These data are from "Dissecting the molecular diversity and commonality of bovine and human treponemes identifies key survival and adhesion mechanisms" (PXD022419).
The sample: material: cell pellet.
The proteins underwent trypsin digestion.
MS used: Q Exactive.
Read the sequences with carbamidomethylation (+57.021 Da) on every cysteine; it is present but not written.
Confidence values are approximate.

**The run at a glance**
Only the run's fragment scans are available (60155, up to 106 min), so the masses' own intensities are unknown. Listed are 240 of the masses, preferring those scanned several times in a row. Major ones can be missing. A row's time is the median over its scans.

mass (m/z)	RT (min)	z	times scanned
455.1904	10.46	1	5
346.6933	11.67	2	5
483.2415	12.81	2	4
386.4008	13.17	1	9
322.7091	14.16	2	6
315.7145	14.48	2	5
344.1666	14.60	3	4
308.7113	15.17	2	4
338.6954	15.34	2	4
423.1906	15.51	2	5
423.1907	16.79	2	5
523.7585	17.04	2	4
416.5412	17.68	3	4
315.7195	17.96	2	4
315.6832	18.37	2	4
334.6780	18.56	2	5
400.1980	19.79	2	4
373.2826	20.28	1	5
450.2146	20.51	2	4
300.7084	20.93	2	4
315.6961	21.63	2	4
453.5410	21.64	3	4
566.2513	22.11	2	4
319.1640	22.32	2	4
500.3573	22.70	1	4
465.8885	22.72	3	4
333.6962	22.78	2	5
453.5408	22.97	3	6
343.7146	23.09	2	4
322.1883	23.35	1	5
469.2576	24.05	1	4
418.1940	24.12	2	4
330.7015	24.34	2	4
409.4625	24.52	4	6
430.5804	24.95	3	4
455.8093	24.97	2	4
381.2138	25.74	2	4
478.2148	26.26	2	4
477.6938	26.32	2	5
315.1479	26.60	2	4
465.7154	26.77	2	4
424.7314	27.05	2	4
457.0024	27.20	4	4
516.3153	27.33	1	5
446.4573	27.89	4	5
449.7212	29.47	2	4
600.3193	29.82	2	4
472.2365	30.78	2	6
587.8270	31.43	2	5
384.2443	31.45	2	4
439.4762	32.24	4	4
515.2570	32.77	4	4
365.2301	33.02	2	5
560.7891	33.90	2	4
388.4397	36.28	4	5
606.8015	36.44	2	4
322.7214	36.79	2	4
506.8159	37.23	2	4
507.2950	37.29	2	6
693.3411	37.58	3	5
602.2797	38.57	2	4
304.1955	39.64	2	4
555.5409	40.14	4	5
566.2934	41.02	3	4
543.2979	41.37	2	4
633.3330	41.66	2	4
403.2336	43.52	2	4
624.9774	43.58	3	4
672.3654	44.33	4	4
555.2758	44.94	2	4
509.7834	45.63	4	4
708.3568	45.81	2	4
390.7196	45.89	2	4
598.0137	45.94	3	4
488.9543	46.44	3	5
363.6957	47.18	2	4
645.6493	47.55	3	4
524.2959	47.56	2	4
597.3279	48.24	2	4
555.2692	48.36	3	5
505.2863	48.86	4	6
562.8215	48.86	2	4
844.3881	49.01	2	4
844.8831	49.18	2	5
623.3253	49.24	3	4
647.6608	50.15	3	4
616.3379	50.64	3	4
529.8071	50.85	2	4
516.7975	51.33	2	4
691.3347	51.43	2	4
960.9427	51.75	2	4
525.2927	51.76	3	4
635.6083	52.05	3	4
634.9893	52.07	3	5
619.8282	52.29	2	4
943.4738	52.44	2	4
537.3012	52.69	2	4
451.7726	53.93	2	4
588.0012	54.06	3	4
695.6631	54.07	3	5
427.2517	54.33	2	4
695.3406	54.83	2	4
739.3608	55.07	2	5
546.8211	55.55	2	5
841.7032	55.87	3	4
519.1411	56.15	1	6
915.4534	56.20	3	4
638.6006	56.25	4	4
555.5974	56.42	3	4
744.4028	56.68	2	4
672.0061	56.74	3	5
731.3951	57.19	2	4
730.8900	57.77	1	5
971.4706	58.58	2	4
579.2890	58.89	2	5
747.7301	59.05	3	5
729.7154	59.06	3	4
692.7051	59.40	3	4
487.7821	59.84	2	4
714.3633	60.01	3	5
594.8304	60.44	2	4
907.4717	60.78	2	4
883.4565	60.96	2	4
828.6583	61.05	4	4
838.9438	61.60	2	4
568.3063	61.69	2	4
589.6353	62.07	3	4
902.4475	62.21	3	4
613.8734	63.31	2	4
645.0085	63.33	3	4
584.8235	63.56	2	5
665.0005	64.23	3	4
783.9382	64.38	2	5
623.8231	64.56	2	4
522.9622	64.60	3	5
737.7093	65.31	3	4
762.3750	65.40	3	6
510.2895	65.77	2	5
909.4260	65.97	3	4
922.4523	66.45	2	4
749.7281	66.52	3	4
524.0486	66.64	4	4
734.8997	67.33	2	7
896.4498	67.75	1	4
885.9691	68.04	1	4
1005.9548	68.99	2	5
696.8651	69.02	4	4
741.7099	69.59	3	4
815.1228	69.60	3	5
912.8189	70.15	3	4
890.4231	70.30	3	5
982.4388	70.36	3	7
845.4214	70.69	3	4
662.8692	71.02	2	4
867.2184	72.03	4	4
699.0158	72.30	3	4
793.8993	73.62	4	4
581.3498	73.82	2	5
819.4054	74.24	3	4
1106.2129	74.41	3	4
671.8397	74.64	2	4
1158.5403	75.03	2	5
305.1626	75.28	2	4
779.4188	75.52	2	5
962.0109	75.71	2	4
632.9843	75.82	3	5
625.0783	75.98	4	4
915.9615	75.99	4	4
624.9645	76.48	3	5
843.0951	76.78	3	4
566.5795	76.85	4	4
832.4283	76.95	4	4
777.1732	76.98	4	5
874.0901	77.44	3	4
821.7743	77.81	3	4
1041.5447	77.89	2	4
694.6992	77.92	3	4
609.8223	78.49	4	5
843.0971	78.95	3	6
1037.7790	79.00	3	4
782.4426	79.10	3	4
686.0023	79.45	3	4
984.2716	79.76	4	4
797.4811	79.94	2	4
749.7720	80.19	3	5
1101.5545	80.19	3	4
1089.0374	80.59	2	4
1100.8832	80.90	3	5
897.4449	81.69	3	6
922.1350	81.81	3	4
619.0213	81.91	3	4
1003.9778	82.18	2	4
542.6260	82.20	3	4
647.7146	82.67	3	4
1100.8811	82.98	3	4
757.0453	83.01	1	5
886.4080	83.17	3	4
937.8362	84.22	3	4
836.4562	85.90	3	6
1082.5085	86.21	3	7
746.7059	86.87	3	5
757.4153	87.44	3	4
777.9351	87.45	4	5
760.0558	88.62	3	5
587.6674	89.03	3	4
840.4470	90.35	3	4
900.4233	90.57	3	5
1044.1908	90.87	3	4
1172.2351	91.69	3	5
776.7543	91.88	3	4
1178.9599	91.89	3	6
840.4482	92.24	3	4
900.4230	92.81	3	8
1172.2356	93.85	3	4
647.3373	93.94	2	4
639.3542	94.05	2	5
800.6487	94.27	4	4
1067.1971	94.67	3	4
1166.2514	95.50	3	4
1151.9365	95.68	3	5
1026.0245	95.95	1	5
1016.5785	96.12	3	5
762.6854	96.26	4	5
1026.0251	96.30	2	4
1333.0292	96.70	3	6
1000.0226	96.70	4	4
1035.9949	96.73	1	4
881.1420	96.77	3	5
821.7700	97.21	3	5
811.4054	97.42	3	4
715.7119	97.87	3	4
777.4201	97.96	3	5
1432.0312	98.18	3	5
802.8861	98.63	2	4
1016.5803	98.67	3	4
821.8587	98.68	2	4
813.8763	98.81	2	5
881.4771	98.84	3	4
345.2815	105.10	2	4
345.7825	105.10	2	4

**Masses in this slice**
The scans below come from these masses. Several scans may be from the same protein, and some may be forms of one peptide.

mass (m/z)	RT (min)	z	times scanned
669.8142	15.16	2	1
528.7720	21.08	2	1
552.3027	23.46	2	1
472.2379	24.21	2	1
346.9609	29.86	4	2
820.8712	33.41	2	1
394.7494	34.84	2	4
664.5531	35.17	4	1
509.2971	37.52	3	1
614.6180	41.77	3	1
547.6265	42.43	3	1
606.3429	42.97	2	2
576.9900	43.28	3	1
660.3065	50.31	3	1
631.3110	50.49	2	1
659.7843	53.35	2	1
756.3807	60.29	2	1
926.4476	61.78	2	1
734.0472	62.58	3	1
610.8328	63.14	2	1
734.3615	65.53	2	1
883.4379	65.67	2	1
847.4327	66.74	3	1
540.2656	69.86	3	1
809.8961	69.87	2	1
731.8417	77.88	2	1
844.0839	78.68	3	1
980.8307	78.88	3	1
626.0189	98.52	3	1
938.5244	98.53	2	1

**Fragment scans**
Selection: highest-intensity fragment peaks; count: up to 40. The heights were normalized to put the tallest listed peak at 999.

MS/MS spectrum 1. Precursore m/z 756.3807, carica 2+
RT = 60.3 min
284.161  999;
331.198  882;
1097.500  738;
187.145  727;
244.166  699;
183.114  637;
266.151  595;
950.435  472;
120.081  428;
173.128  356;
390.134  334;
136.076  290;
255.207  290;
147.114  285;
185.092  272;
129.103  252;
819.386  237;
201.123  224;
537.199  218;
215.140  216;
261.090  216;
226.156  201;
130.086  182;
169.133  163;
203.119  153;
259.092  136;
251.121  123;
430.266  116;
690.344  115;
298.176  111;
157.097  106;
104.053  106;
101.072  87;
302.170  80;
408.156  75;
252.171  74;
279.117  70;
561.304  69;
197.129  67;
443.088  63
ID: VTTIFMEEMVSPK (very strong, 99%)
Peak labels: 104.053 (imm(M)), 120.081 (imm(F)), 129.103 (y1-18), 130.086 (y1-17), 147.114 (y1), 157.097 (internal SP-28), 173.128 (a2), 183.114 (b2-18), 185.092 (internal SP), 187.145 (internal TI-28), 197.129 (internal TI-18), 201.123 (b2), 215.140 (internal TI), 226.156 (y2-18), 244.166 (y2), 251.121 (internal FM-28), 259.092 (internal EE), 261.090 (internal ME), 279.117 (internal FM), 284.161 (b3-18), 302.170 (b3), 331.198 (y3), 390.134 (internal MEE), 408.156 (internal FME), 430.266 (y4), 537.199 (internal FMEE), 561.304 (y5), 690.344 (y6), 819.386 (y7), 950.435 (y8), 1097.500 (y9)

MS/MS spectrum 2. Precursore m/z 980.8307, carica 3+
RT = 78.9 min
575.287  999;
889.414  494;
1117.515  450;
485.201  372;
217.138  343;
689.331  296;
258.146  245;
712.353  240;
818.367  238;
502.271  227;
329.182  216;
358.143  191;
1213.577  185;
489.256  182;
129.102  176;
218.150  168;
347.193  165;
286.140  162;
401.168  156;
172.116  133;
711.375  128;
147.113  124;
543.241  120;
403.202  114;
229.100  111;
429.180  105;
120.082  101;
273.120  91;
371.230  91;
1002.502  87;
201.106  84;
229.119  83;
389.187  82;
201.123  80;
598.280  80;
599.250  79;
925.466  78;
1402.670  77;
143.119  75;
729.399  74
ID: MITGVLNPDSGQILVDGIDIAENPMEAK (very strong, 99%)
Peak labels: 129.102 (y1-18), 147.113 (y1), 201.106 (internal PM-28), 201.123 (y2-17), 217.138 (a2), 218.150 (y2), 229.100 (internal PM), 229.119 (internal ID), 258.146 (internal TGV), 273.120 (internal SGQ), 286.140 (internal DGI), 329.182 (y3-18), 347.193 (y3), 358.143 (internal PME), 371.230 (internal ITGV), 401.168 (internal DGID), 403.202 (b4), 429.180 (internal PMEA), 485.201 (internal PDSGQ), 502.271 (b5), 575.287 (y5), 598.280 (internal PDSGQI), 689.331 (y6), 729.399 (b7), 818.367 (y7), 889.414 (y8), 1002.502 (y9), 1117.515 (y10), 1213.577 (b12), 1402.670 (y13)

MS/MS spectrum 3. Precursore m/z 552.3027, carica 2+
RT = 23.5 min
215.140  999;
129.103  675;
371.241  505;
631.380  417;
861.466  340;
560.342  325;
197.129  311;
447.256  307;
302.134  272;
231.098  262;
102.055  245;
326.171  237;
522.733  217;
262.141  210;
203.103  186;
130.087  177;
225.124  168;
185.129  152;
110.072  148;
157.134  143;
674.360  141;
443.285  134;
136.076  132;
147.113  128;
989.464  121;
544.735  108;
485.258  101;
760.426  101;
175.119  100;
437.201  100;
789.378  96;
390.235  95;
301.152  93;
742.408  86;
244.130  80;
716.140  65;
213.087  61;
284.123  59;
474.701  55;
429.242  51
ID: ELTEAIGKDK (very strong, 99%)
Peak labels: 102.055 (a1), 129.103 (y1-18), 130.087 (y1-17), 147.113 (y1), 157.134 (internal AI-28), 185.129 (internal AI), 203.103 (internal TE-28), 213.087 (internal TE-18), 215.140 (a2), 225.124 (b2-18), 231.098 (internal TE), 244.130 (y2-18), 262.141 (y2), 284.123 (internal TEA-18), 301.152 (internal GKD), 302.134 (internal TEA), 326.171 (b3-18), 390.235 (y3), 429.242 (y4-18), 447.256 (y4), 560.342 (y5), 631.380 (y6), 742.408 (y7-18), 760.426 (y7), 861.466 (y8)

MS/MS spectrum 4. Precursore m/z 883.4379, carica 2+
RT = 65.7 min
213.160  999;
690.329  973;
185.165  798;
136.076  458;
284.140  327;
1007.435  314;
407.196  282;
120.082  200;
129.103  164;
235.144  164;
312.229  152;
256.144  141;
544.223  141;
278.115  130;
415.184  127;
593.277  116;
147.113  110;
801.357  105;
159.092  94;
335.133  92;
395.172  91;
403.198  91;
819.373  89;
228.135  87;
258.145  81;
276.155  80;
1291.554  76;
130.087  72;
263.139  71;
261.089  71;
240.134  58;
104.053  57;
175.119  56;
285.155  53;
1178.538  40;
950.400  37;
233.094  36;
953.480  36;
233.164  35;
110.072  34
ID: LVVYNGLGMEPWMEK (very strong, 99%)
Peak labels: 104.053 (imm(M)), 129.103 (y1-18), 130.087 (y1-17), 136.076 (imm(Y)), 147.113 (y1), 159.092 (imm(W)), 185.165 (a2), 213.160 (b2), 228.135 (internal GLG), 233.094 (internal ME-28), 235.144 (internal VY-28), 256.144 (internal PW-28), 258.145 (y2-18), 261.089 (internal ME), 263.139 (internal VY), 276.155 (y2), 278.115 (internal YN), 284.140 (internal PW), 285.155 (internal NGL), 312.229 (b3), 335.133 (internal YNG), 407.196 (y3), 415.184 (internal PWM), 544.223 (internal MEPW), 593.277 (y4), 690.329 (y5), 801.357 (y6-18), 819.373 (y6), 1007.435 (y8)

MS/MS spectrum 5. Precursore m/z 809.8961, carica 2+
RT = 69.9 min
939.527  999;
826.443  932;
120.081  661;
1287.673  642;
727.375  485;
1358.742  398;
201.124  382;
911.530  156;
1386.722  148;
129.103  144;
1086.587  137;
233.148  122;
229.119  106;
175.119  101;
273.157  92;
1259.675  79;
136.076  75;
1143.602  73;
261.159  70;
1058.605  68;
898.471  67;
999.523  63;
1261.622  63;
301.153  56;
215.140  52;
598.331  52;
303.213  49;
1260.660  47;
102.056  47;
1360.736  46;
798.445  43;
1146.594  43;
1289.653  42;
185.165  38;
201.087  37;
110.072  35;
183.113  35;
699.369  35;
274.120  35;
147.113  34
ID: DLEDFTATFFEKR (very strong, 99%)
Peak labels: 102.056 (imm(E)), 120.081 (imm(F)), 175.119 (y1), 201.124 (a2), 229.119 (b2), 303.213 (y2), 898.471 (y7), 999.523 (y8), 1146.594 (y9), 1261.622 (y10)
Likely also present: RQELAEVLFGSGVIT, 2+, precursor 809.95. Ions: 233.148 (y2), 598.331 (b5), 727.375 (b6), 826.443 (b7), 939.527 (b8), 1086.587 (b9), 1287.673 (b12)

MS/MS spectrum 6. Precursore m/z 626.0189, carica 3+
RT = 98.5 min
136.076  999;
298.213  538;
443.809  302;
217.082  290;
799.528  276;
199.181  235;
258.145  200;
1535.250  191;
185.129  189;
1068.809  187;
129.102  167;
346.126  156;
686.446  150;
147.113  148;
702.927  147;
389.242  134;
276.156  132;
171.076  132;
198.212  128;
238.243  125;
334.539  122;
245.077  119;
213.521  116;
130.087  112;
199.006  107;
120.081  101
ID: TDEINLDYILALILEK (strong, 90%)
Peak labels: 129.102 (y1-18), 130.087 (y1-17), 136.076 (imm(Y)), 147.113 (y1), 185.129 (internal LA), 217.082 (b2), 245.077 (internal DE), 258.145 (y2-18), 276.156 (y2), 298.213 (internal ILA), 346.126 (b3), 389.242 (y3), 686.446 (y6), 799.528 (y7)

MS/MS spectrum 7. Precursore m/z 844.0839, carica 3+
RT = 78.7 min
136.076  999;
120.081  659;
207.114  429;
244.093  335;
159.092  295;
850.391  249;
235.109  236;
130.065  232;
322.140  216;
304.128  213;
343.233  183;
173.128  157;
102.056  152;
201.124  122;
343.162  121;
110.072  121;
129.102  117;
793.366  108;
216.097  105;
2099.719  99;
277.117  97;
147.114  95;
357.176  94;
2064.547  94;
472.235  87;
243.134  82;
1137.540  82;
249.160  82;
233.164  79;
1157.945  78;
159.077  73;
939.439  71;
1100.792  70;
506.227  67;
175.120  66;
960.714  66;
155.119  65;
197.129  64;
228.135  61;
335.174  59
ID: YASLFEINEVLNSSIGSFSHGMK (strong, 90%)
Peak labels: 102.056 (imm(E)), 110.072 (imm(H)), 120.081 (imm(F)), 129.102 (y1-18), 136.076 (imm(Y)), 147.114 (y1), 159.077 (internal AS), 173.128 (internal SL-28), 201.124 (internal SL), 207.114 (a2), 216.097 (internal NE-28), 228.135 (internal IN), 235.109 (b2), 243.134 (internal EI), 244.093 (internal NE), 277.117 (internal FE), 304.128 (b3-18), 322.140 (b3), 335.174 (y3), 343.162 (internal NEV), 357.176 (internal EIN), 472.235 (y4), 793.366 (y7), 850.391 (y8), 1137.540 (y11)

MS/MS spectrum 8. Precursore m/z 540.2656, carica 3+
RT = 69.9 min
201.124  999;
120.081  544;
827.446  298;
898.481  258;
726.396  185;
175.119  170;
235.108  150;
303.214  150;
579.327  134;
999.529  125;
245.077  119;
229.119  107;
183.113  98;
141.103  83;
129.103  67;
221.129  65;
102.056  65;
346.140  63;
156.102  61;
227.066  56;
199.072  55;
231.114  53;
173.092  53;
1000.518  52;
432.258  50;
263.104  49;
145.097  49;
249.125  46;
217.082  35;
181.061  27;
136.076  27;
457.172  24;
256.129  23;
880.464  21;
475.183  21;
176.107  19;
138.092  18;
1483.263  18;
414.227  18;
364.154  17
Same neutral mass as scan 5, at another charge and at about the same time. Shared peaks include that scan's b2, y1, y2, y7 and y8.
ID: DLEDFTATFFEKR (very strong, 99%)
Peak labels: 102.056 (imm(E)), 120.081 (imm(F)), 145.097 (internal TA-28), 173.092 (internal TA), 175.119 (y1), 201.124 (a2), 217.082 (internal ED-28), 221.129 (internal FT-28), 227.066 (internal ED-18), 229.119 (b2), 231.114 (internal FT-18), 235.108 (internal DF-28), 245.077 (internal ED), 249.125 (internal FT), 263.104 (internal DF), 303.214 (y2), 346.140 (internal DFT-18), 364.154 (internal DFT), 414.227 (y6^2+), 432.258 (y3), 579.327 (y4), 726.396 (y5), 827.446 (y6), 880.464 (y7-18), 898.481 (y7), 999.529 (y8)

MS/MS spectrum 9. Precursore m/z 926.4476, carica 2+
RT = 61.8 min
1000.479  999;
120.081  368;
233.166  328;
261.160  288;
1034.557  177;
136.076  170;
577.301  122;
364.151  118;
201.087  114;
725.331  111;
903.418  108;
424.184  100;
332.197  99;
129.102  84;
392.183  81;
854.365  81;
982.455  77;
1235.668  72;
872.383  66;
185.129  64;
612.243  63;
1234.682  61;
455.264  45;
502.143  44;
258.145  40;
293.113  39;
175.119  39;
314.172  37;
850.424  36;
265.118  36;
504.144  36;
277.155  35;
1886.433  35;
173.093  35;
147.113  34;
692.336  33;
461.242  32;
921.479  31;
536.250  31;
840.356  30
ID: FLAEYLDPPNDGMIEK (very strong, 99%)
Peak labels: 120.081 (imm(F)), 129.102 (y1-18), 136.076 (imm(Y)), 147.113 (y1), 173.093 (internal AE-28), 185.129 (internal LA), 201.087 (internal AE), 233.166 (a2), 258.145 (y2-18), 261.160 (b2), 265.118 (internal EY-28), 277.155 (internal YL), 293.113 (internal EY), 314.172 (internal LAE), 332.197 (b3), 364.151 (internal AEY), 392.183 (internal YLD), 424.184 (internal DPPN), 461.242 (b4), 577.301 (y5), 612.243 (internal PPNDGM), 692.336 (y6), 903.418 (y8), 982.455 (y9-18), 1000.479 (y9)

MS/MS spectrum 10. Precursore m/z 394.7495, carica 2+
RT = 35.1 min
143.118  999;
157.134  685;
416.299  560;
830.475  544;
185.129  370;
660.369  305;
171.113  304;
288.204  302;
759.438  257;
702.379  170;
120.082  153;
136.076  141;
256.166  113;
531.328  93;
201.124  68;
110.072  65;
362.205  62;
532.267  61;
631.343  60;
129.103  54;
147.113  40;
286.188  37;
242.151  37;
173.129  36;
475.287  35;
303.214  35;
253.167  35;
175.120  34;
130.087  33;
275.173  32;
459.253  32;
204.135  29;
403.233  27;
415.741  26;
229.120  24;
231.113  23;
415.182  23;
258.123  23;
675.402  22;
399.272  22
ID: LSIISAGK (strong, 90%)
Peak labels: 129.103 (y1-18), 130.087 (y1-17), 147.113 (y1), 173.129 (a2), 201.124 (b2), 204.135 (y2), 275.173 (y3), 362.205 (y4), 475.287 (y5), 675.402 (y7)
Likely also present: AVAIAVEDIRK, 3+, precursor 395.57. Ions: 171.113 (b2), 242.151 (b3), 303.214 (y2), 416.299 (y3), 531.328 (y4), 660.369 (y5), 759.438 (y6), 830.475 (y7)

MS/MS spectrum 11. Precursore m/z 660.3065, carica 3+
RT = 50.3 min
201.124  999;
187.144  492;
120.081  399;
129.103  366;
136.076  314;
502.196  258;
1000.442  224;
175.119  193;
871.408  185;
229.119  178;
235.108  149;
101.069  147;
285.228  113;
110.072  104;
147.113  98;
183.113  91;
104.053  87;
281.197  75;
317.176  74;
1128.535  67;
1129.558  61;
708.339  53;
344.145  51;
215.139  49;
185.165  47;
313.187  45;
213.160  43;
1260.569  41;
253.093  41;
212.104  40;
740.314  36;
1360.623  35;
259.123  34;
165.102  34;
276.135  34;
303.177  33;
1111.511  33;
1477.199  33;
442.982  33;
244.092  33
ID: DLDFQTMKEYQNYQR (very strong, 99%)
Peak labels: 104.053 (imm(M)), 120.081 (imm(F)), 136.076 (imm(Y)), 175.119 (y1), 201.124 (a2), 229.119 (b2), 276.135 (internal FQ), 303.177 (y2), 344.145 (b3), 708.339 (y5), 871.408 (y6), 1000.442 (y7), 1111.511 (y8-17), 1128.535 (y8), 1360.623 (y10)

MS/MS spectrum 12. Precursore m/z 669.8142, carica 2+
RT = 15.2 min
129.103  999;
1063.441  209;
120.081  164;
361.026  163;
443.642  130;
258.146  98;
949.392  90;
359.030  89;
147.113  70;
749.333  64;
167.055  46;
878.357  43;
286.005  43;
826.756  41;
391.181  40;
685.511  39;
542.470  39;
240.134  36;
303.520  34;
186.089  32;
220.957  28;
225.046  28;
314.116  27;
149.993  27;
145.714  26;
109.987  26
ID: FKNAETEQDEK (very strong, 99%)
Peak labels: 120.081 (imm(F)), 129.103 (y1-18), 147.113 (y1), 258.146 (y2-18), 391.181 (y3), 749.333 (y6), 878.357 (y7), 949.392 (y8), 1063.441 (y9)

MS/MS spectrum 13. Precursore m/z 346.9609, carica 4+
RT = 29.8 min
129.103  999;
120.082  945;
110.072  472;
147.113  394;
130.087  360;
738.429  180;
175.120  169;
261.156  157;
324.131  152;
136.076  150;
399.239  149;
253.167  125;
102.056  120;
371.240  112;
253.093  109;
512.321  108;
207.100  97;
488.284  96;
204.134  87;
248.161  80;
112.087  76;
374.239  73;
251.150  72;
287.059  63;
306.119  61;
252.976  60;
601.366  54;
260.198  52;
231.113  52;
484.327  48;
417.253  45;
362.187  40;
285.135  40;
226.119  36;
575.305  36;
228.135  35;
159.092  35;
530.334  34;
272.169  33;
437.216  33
ID: IRELIKEENLK (strong, 90%)
Peak labels: 102.056 (imm(E)), 112.087 (imm(R-17)), 129.103 (y1-18), 130.087 (y1-17), 147.113 (y1), 253.167 (b2-17), 260.198 (y2), 371.240 (a3), 374.239 (y3), 399.239 (b3), 484.327 (a4), 512.321 (b4)
Likely also present: IADHLNLGGK, 3+, precursor 346.53. Ions: 204.134 (y2), 261.156 (y3), 437.216 (b4), 488.284 (y5), 601.366 (y6), 738.429 (y7)

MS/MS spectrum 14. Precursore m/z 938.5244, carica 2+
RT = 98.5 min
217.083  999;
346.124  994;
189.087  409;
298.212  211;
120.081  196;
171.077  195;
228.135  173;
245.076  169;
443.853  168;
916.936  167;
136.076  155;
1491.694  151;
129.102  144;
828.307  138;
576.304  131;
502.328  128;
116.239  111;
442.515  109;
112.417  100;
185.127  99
ID: TDEINLDYILALILEK (weak, 60%)
Peak labels: 129.102 (y1-18), 136.076 (imm(Y)), 185.127 (internal LA), 189.087 (a2), 217.083 (b2), 228.135 (internal IN), 245.076 (internal DE), 298.212 (internal ILA), 346.124 (b3), 502.328 (y4)

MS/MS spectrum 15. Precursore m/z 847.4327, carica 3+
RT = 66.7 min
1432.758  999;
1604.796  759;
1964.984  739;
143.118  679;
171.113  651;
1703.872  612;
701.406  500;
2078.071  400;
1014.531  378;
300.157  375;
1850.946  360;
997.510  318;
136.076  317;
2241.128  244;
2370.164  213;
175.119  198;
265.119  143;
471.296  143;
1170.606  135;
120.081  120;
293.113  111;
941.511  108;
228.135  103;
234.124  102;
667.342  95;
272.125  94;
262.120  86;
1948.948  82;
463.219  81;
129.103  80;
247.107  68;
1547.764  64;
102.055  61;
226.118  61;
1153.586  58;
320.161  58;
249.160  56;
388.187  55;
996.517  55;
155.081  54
ID: AVEYLNFVGDVYGVPTDLRQER (very strong, 99%)
Peak labels: 102.055 (imm(E)), 120.081 (imm(F)), 136.076 (imm(Y)), 143.118 (a2), 171.113 (b2), 175.119 (y1), 228.135 (internal LN), 234.124 (internal NF-28), 262.120 (internal NF), 265.119 (internal EY-28), 272.125 (internal VGD), 293.113 (internal EY), 300.157 (b3), 320.161 (internal VYG), 463.219 (b4), 667.342 (y11^2+), 701.406 (y5), 996.517 (y8-18), 997.510 (y8-17), 1014.531 (y8), 1153.586 (y10-17), 1170.606 (y10), 1432.758 (y12), 1547.764 (y13), 1604.796 (y14), 1703.872 (y15), 1850.946 (y16), 1964.984 (y17), 2078.071 (y18), 2241.128 (y19), 2370.164 (y20)

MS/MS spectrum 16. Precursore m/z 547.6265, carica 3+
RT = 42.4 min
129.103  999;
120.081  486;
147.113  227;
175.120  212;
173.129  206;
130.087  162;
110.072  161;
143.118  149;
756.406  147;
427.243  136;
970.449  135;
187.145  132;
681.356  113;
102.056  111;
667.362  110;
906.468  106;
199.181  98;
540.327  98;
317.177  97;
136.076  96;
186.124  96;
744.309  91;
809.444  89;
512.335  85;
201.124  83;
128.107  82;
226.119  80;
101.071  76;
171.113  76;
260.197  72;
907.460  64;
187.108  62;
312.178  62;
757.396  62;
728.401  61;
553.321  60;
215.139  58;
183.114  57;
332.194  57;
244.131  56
ID: RGVNLSEAFNQIHR (very strong, 99%)
Peak labels: 101.071 (imm(Q)), 102.056 (imm(E)), 110.072 (imm(H)), 120.081 (imm(F)), 175.120 (y1), 312.178 (y2), 427.243 (b4), 512.335 (a5), 540.327 (b5), 553.321 (y4), 667.362 (y5), 756.406 (b7)

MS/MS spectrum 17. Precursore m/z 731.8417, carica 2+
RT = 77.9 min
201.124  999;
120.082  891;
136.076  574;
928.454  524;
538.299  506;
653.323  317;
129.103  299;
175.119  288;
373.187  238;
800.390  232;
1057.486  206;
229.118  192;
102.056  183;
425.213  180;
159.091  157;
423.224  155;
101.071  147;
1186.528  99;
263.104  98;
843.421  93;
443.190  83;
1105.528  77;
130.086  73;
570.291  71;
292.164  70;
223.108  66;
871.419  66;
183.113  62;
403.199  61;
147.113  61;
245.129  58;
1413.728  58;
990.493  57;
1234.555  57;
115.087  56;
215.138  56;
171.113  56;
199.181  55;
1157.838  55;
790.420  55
Relative to scan 8, this peptide measures about 156.11 Da lighter. The peaks in common include that scan's b2. Moved by the same mass: scan 8's y2 to 147.113 (y1 here), y4 to 423.224 (y3 here), y5 to 570.291 (y4 here), y8 to 843.421 (y7 here).
ID: DLEDFTATFFEK (very strong, 99%)
Peak labels: 102.056 (imm(E)), 120.082 (imm(F)), 129.103 (y1-18), 130.086 (y1-17), 147.113 (y1), 201.124 (a2), 229.118 (b2), 423.224 (y3), 570.291 (y4), 653.323 (y5-18), 843.421 (y7), 990.493 (y8), 1105.528 (y9), 1234.555 (y10)

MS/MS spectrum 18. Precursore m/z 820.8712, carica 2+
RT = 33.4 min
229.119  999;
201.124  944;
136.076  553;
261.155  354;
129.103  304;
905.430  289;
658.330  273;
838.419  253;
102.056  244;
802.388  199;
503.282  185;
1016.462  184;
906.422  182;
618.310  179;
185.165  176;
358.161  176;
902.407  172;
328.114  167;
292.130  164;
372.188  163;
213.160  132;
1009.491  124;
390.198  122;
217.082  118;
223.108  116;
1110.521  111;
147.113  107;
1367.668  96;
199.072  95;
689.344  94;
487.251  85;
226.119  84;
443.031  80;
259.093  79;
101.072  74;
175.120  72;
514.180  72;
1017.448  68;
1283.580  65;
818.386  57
ID: VEESYQSEADLENK (very strong, 99%)
Peak labels: 101.072 (imm(Q)), 102.056 (imm(E)), 129.103 (y1-18), 136.076 (imm(Y)), 147.113 (y1), 199.072 (internal ES-18), 201.124 (a2), 217.082 (internal ES), 229.119 (b2), 259.093 (internal EE), 261.155 (y2), 292.130 (internal YQ), 358.161 (b3), 372.188 (y3-18), 390.198 (y3), 503.282 (y4), 618.310 (y5), 689.344 (y6), 818.386 (y7), 905.430 (y8), 1016.462 (y9-17), 1283.580 (y11)

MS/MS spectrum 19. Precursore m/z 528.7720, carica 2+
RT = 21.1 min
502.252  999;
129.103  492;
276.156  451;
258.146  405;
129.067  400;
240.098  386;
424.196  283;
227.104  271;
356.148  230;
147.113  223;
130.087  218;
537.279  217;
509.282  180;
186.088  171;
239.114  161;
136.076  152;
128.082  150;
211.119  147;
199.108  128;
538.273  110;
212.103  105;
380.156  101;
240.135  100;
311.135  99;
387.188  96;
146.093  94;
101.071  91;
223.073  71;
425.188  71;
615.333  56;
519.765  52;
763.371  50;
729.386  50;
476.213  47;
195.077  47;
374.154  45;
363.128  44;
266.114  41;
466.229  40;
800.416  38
ID: QQANIPEEK (very strong, 99%)
Peak labels: 101.071 (a1), 129.103 (y1-18), 130.087 (y1-17), 147.113 (y1), 186.088 (internal AN), 199.108 (internal PE-28), 227.104 (internal PE), 239.114 (b2-18), 240.098 (b2-17), 258.146 (y2-18), 276.156 (y2), 311.135 (b3-17), 356.148 (internal PEE), 387.188 (y3-18), 424.196 (b4-18), 502.252 (y4), 519.765 (precursor-18^2+), 537.279 (b5-18), 615.333 (y5), 729.386 (y6), 763.371 (b7-18), 800.416 (y7)

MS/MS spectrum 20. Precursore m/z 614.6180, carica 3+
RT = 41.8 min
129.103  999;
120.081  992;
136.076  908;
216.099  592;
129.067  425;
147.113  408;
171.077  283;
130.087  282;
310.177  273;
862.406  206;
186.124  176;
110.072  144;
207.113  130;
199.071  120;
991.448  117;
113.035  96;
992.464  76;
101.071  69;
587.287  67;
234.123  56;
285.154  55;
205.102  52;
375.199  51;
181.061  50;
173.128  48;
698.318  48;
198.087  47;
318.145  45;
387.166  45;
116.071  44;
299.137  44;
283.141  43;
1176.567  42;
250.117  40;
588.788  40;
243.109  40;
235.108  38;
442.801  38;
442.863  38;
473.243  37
ID: TNFSTDGKEFQNYYK (very strong, 99%)
Peak labels: 101.071 (imm(Q)), 120.081 (imm(F)), 129.103 (y1-18), 130.087 (y1-17), 136.076 (imm(Y)), 147.113 (y1), 186.124 (internal GK), 198.087 (b2-18), 199.071 (b2-17), 207.113 (internal FS-28), 216.099 (b2), 235.108 (internal FS), 243.109 (internal QN), 310.177 (y2), 473.243 (y3), 587.287 (y4), 588.788 (y9^2+), 698.318 (y5-17), 862.406 (y6), 991.448 (y7), 1176.567 (y9)

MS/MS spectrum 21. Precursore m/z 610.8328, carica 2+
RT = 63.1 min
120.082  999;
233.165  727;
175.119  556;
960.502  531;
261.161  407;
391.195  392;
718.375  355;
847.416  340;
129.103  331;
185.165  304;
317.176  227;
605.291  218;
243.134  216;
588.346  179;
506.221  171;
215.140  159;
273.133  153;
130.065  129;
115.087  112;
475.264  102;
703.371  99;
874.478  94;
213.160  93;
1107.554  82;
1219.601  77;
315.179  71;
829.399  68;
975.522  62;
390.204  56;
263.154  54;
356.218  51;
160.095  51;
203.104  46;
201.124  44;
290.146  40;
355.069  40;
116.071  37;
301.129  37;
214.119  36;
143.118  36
ID: LFLELVDTDR (very strong, 99%)
Peak labels: 120.082 (imm(F)), 175.119 (y1), 185.165 (internal LV-28), 213.160 (internal LV), 215.140 (internal LE-28), 233.165 (a2), 243.134 (internal LE), 261.161 (b2), 290.146 (y2), 356.218 (internal LEL), 390.204 (internal FLE), 391.195 (y3), 506.221 (y4), 605.291 (y5), 718.375 (y6), 829.399 (y7-18), 847.416 (y7), 960.502 (y8)

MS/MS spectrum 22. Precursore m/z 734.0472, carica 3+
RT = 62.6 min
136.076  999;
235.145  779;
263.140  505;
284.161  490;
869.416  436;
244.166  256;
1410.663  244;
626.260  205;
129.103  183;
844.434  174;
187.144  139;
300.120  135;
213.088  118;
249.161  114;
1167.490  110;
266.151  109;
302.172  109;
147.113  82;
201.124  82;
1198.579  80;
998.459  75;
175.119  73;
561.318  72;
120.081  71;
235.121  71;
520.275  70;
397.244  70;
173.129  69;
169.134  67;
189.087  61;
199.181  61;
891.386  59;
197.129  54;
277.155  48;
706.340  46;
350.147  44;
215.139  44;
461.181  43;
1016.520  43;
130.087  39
ID: VYISTIIPDSIEPHDFEPK (strong, 90%)
Peak labels: 120.081 (imm(F)), 129.103 (y1-18), 130.087 (y1-17), 136.076 (imm(Y)), 147.113 (y1), 173.129 (internal IS-28), 187.144 (internal TI-28), 189.087 (internal ST), 197.129 (internal TI-18), 201.124 (internal IS), 213.088 (internal PD), 215.139 (internal TI), 235.121 (internal PH), 235.145 (a2), 244.166 (y2), 249.161 (internal YI-28), 263.140 (b2), 277.155 (internal YI), 284.161 (internal IST-18), 300.120 (internal PDS), 302.172 (internal IST), 350.147 (internal PHD), 520.275 (y4), 626.260 (internal PHDFE), 869.416 (y7), 998.459 (y8), 1198.579 (y10), 1410.663 (y12)

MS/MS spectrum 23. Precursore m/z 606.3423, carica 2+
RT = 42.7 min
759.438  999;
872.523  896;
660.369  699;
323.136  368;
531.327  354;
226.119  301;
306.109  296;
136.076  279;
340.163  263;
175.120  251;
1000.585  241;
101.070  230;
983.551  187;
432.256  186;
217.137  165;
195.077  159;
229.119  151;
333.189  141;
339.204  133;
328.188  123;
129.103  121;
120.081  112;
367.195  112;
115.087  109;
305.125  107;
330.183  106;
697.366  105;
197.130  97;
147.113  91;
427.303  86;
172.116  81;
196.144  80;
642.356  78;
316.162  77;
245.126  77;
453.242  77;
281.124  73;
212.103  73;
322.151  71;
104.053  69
ID: NPQLVEVVASR (very strong, 99%)
Peak labels: 101.070 (imm(Q)), 175.120 (y1), 195.077 (b2-17), 212.103 (b2), 226.119 (internal PQ), 229.119 (internal VE), 245.126 (y2-17), 316.162 (y3-17), 322.151 (b3-18), 323.136 (b3-17), 328.188 (internal VEV), 333.189 (y3), 339.204 (internal PQL), 340.163 (b3), 432.256 (y4), 531.327 (y5), 642.356 (y6-18), 660.369 (y6), 759.438 (y7), 872.523 (y8), 983.551 (y9-17), 1000.585 (y9)

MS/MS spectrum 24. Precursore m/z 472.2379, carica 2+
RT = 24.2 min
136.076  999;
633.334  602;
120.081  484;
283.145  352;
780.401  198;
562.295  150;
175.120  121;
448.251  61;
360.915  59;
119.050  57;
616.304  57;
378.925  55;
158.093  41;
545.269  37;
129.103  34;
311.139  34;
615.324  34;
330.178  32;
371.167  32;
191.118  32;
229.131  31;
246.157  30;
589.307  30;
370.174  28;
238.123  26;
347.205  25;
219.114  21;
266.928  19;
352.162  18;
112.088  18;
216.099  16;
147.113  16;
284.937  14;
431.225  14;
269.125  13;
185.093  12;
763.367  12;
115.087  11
ID: YFANTTAR (very strong, 99%)
Peak labels: 112.088 (imm(R-17)), 120.081 (imm(F)), 136.076 (imm(Y)), 158.093 (y1-17), 175.120 (y1), 191.118 (internal FA-28), 216.099 (internal NT), 219.114 (internal FA), 229.131 (y2-17), 246.157 (y2), 283.145 (a2), 311.139 (b2), 330.178 (y3-17), 347.205 (y3), 431.225 (y4-17), 448.251 (y4), 545.269 (y5-17), 562.295 (y5), 615.324 (y6-18), 616.304 (y6-17), 633.334 (y6), 780.401 (y7)

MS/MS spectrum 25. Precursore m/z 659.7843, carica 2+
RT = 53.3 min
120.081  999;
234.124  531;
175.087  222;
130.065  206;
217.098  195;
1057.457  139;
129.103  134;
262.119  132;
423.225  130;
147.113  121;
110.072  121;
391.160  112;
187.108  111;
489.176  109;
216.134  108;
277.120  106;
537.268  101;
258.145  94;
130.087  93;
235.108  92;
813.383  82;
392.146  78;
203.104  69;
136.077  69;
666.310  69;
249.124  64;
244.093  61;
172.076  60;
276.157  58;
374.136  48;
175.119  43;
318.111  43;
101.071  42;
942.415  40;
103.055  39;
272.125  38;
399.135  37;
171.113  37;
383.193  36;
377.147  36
ID: NFDEFENFEK (very strong, 99%)
Peak labels: 120.081 (imm(F)), 129.103 (y1-18), 130.087 (y1-17), 147.113 (y1), 234.124 (a2), 244.093 (internal EN), 249.124 (internal EF-28), 258.145 (y2-18), 262.119 (b2), 276.157 (y2), 277.120 (internal EF), 374.136 (internal FDE-18), 377.147 (b3), 391.160 (internal FEN), 392.146 (internal FDE), 423.225 (y3), 537.268 (y4), 666.310 (y5), 813.383 (y6), 942.415 (y7), 1057.457 (y8)

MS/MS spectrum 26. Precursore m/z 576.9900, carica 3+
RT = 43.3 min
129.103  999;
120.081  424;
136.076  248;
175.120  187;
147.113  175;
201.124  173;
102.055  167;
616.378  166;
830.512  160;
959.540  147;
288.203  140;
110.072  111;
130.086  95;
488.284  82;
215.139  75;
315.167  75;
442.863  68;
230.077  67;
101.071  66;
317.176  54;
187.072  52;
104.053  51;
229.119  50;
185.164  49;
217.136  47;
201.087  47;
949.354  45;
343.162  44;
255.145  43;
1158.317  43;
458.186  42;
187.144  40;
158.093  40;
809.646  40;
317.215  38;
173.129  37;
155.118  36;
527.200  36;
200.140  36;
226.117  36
ID: AKDLNDIETLKAEIR (very strong, 99%)
Peak labels: 102.055 (imm(E)), 158.093 (y1-17), 175.120 (y1), 200.140 (b2), 288.203 (y2), 315.167 (b3), 343.162 (internal DLN), 458.186 (internal DLND), 488.284 (y4), 616.378 (y5), 830.512 (y7)

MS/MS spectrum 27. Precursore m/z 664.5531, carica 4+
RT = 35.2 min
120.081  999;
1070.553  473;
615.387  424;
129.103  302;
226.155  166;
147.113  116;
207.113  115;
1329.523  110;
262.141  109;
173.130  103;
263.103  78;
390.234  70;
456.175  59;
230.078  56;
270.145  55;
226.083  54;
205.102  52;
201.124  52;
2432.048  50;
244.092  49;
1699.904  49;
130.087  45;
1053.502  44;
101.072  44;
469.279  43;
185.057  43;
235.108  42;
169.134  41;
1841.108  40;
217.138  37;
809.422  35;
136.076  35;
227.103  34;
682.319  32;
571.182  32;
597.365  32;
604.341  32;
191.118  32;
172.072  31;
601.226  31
ID: LSSFGNSDSAFDNENPENDPKKDK (strong, 90%)
Peak labels: 120.081 (imm(F)), 129.103 (y1-18), 130.087 (y1-17), 147.113 (y1), 172.072 (internal GN), 173.130 (a2), 201.124 (b2), 207.113 (internal SF-28), 226.083 (internal NE-18), 226.155 (internal PK), 227.103 (internal PE), 230.078 (internal DN), 235.108 (internal SF), 244.092 (internal NE), 262.141 (y2), 263.103 (internal FD), 270.145 (b3-18), 390.234 (y3), 456.175 (internal PEND), 469.279 (internal DPKK), 597.365 (y5-18), 615.387 (y5), 1070.553 (y9)

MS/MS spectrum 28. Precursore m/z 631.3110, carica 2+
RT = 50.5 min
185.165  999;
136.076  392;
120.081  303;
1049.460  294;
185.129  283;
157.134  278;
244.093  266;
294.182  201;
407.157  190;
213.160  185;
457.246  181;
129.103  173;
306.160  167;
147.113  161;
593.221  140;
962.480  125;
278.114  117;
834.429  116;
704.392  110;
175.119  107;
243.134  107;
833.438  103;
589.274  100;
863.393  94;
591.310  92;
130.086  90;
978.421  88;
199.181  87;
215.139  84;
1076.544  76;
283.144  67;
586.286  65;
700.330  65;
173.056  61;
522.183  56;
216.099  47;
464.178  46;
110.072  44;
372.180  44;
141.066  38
ID: VIADYNEYFK (very strong, 99%)
Peak labels: 120.081 (imm(F)), 129.103 (y1-18), 130.086 (y1-17), 136.076 (imm(Y)), 147.113 (y1), 185.165 (a2), 213.160 (b2), 216.099 (internal NE-28), 244.093 (internal NE), 278.114 (internal YN), 294.182 (y2), 407.157 (internal YNE), 457.246 (y3), 464.178 (internal ADYN), 522.183 (internal DYNE), 586.286 (y4), 700.330 (y5), 863.393 (y6), 978.421 (y7), 1049.460 (y8)
Likely also present: LALEEIEVTSR, 2+, precursor 630.35. Ions: 175.119 (y1), 185.129 (b2), 591.310 (y5), 704.392 (y6), 833.438 (y7), 962.480 (y8)

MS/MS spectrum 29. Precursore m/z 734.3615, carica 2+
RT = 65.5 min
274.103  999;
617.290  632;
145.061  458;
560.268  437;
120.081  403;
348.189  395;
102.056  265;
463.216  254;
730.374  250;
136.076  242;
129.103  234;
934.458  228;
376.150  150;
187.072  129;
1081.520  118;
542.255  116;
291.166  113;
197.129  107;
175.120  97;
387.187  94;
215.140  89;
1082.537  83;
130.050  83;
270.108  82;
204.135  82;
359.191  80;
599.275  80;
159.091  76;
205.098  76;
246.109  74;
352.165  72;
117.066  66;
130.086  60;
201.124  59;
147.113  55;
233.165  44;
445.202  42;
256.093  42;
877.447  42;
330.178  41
ID: SGEIFGFLGPN[Deamidated]GSGK (very strong, 99%)
Peak labels: 102.056 (imm(E)), 117.066 (a2), 120.081 (imm(F)), 129.103 (y1-18), 130.086 (y1-17), 145.061 (b2), 147.113 (y1), 187.072 (internal GE), 204.135 (y2), 205.098 (internal FG), 246.109 (a3), 256.093 (b3-18), 270.108 (internal GPN[Deamidated]), 274.103 (b3), 291.166 (y3), 330.178 (y4-18), 348.189 (y4), 352.165 (internal FGF), 359.191 (a4), 387.187 (b4), 445.202 (y5-18), 463.216 (y5), 542.255 (y6-18), 560.268 (y6), 599.275 (y7-18), 617.290 (y7), 730.374 (y8), 877.447 (y9), 934.458 (y10)

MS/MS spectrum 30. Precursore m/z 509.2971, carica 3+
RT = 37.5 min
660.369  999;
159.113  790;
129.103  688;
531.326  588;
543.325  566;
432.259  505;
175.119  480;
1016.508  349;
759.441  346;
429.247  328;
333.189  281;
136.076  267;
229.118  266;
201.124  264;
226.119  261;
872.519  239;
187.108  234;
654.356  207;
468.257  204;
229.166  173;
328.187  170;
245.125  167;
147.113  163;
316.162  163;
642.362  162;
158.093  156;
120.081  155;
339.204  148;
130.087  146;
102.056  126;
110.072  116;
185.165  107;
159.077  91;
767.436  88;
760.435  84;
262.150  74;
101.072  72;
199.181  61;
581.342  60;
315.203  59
Compared with scan 23, this peptide measures about 314.20 Da heavier. The peaks in common include that scan's y1, y3, y4, y5, y6, y7 and y8. Moved by the same mass: that scan's b3 to 654.356 (b6 here).
ID: SVKNPQLVEVVASR (very strong, 99%)
Peak labels: 101.072 (imm(Q)), 102.056 (imm(E)), 158.093 (y1-17), 159.077 (internal AS), 159.113 (a2), 175.119 (y1), 187.108 (b2), 201.124 (internal VE-28), 226.119 (internal PQ), 229.118 (internal VE), 245.125 (y2-17), 262.150 (y2), 315.203 (b3), 316.162 (y3-17), 328.187 (internal VEV), 333.189 (y3), 339.204 (internal PQL), 429.247 (b4), 432.259 (y4), 468.257 (internal KNPQ), 531.326 (y5), 642.362 (y6-18), 654.356 (b6), 660.369 (y6), 759.441 (y7), 767.436 (b7), 872.519 (y8)

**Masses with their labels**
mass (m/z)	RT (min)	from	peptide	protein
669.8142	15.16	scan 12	FKNAETEQDEK	Type I restriction enzyme endonuclease subunit (A0AAE6IVN0)
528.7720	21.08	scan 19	QQANIPEEK	Type I restriction enzyme endonuclease subunit (A0AAE6IVN0)
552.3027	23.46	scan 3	ELTEAIGKDK	ABC transporter substrate-binding protein (A0A0B7GXI0)
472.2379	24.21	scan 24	YFANTTAR	Type I restriction enzyme endonuclease subunit (A0AAE6IVN0)
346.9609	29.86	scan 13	IRELIKEENLK	Type I restriction enzyme endonuclease subunit (A0AAE6IVN0)
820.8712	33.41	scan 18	VEESYQSEADLENK	Type I restriction enzyme endonuclease subunit (A0AAE6IVN0)
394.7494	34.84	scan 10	LSIISAGK	ABC transporter ATP-binding protein (A0AAE6IS17)
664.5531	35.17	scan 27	LSSFGNSDSAFDNENPENDPKKDK	ABC transporter ATP-binding protein (A0AAE6IS17)
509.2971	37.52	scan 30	SVKNPQLVEVVASR	ABC transporter substrate-binding protein (A0A0B7GXI0)
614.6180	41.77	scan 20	TNFSTDGKEFQNYYK	Type I restriction enzyme endonuclease subunit (A0AAE6IVN0)
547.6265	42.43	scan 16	RGVNLSEAFNQIHR	Type I restriction enzyme endonuclease subunit (A0AAE6IVN0)
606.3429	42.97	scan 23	NPQLVEVVASR	ABC transporter substrate-binding protein (A0A0B7GXI0)
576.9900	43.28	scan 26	AKDLNDIETLKAEIR	Type I restriction enzyme endonuclease subunit (A0AAE6IVN0)
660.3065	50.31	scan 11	DLDFQTMKEYQNYQR	Type I restriction enzyme endonuclease subunit (A0AAE6IVN0)
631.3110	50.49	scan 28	VIADYNEYFK	Type I restriction enzyme endonuclease subunit (A0AAE6IVN0)
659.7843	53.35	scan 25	NFDEFENFEK	Type I restriction enzyme endonuclease subunit (A0AAE6IVN0)
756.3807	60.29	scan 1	VTTIFMEEMVSPK	ABC transporter substrate-binding protein (A0A0B7GXI0)
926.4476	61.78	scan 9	FLAEYLDPPNDGMIEK	Type I restriction enzyme endonuclease subunit (A0AAE6IVN0)
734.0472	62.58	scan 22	VYISTIIPDSIEPHDFEPK	ABC transporter substrate-binding protein (A0A0B7GXI0)
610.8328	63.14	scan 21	LFLELVDTDR	ABC transporter ATP-binding protein (A0AAE6IS17)
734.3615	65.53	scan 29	SGEIFGFLGPN[Deamidated]GSGK	ABC transporter ATP-binding protein (A0AAE6IS17)
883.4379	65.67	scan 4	LVVYNGLGMEPWMEK	ABC transporter substrate-binding protein (A0A0B7GXI0)
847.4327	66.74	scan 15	AVEYLNFVGDVYGVPTDLRQER	ABC transporter ATP-binding protein (A0AAE6IS17)
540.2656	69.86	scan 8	DLEDFTATFFEKR	Type I restriction enzyme endonuclease subunit (A0AAE6IVN0)
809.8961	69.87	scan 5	DLEDFTATFFEKR	Type I restriction enzyme endonuclease subunit (A0AAE6IVN0)
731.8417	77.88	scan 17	DLEDFTATFFEK	Type I restriction enzyme endonuclease subunit (A0AAE6IVN0)
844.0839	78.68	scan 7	YASLFEINEVLNSSIGSFSHGMK	ABC transporter ATP-binding protein (A0AAE6IS17)
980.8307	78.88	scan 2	MITGVLNPDSGQILVDGIDIAENPMEAK	ABC transporter ATP-binding protein (A0AAE6IS17)
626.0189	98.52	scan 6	TDEINLDYILALILEK	Type I restriction enzyme endonuclease subunit (A0AAE6IVN0)
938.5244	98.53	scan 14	TDEINLDYILALILEK (uncertain)	Type I restriction enzyme endonuclease subunit (A0AAE6IVN0), if the peptide is right

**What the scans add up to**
- Scans 1, 3, 4, 22, 23 and 30: 6 peptides of ABC transporter substrate-binding protein (FUT82_09415, A0A0B7GXI0, Treponema phagedenis). These scans cover residues 44-72, 84-98, 102-115 and 252-264 of its 309 residues.
- Scans 2, 7, 10, 15, 21, 27 and 29: 7 peptides of ABC transporter ATP-binding protein (FUT82_04370, A0AAE6IS17, Treponema phagedenis). These scans cover residues 28-42, 48-75, 93-114, 118-140, 204-211 and 234-267 of its 267 residues.
- Scans 5, 6, 8, 9, 11, 12, 13, 16, 17, 18, 19, 20, 24, 25, 26 and 28: 15 peptides of Type I restriction enzyme endonuclease subunit (FUT82_15315, A0AAE6IVN0, Treponema phagedenis). These scans cover residues 31-44, 89-104, 176-189, 218-225, 246-258, 348-362, 493-503, 572-580, 623-647, 802-811, 861-891 and 941-951 of its 1009 residues. Scan 14 may belong here too.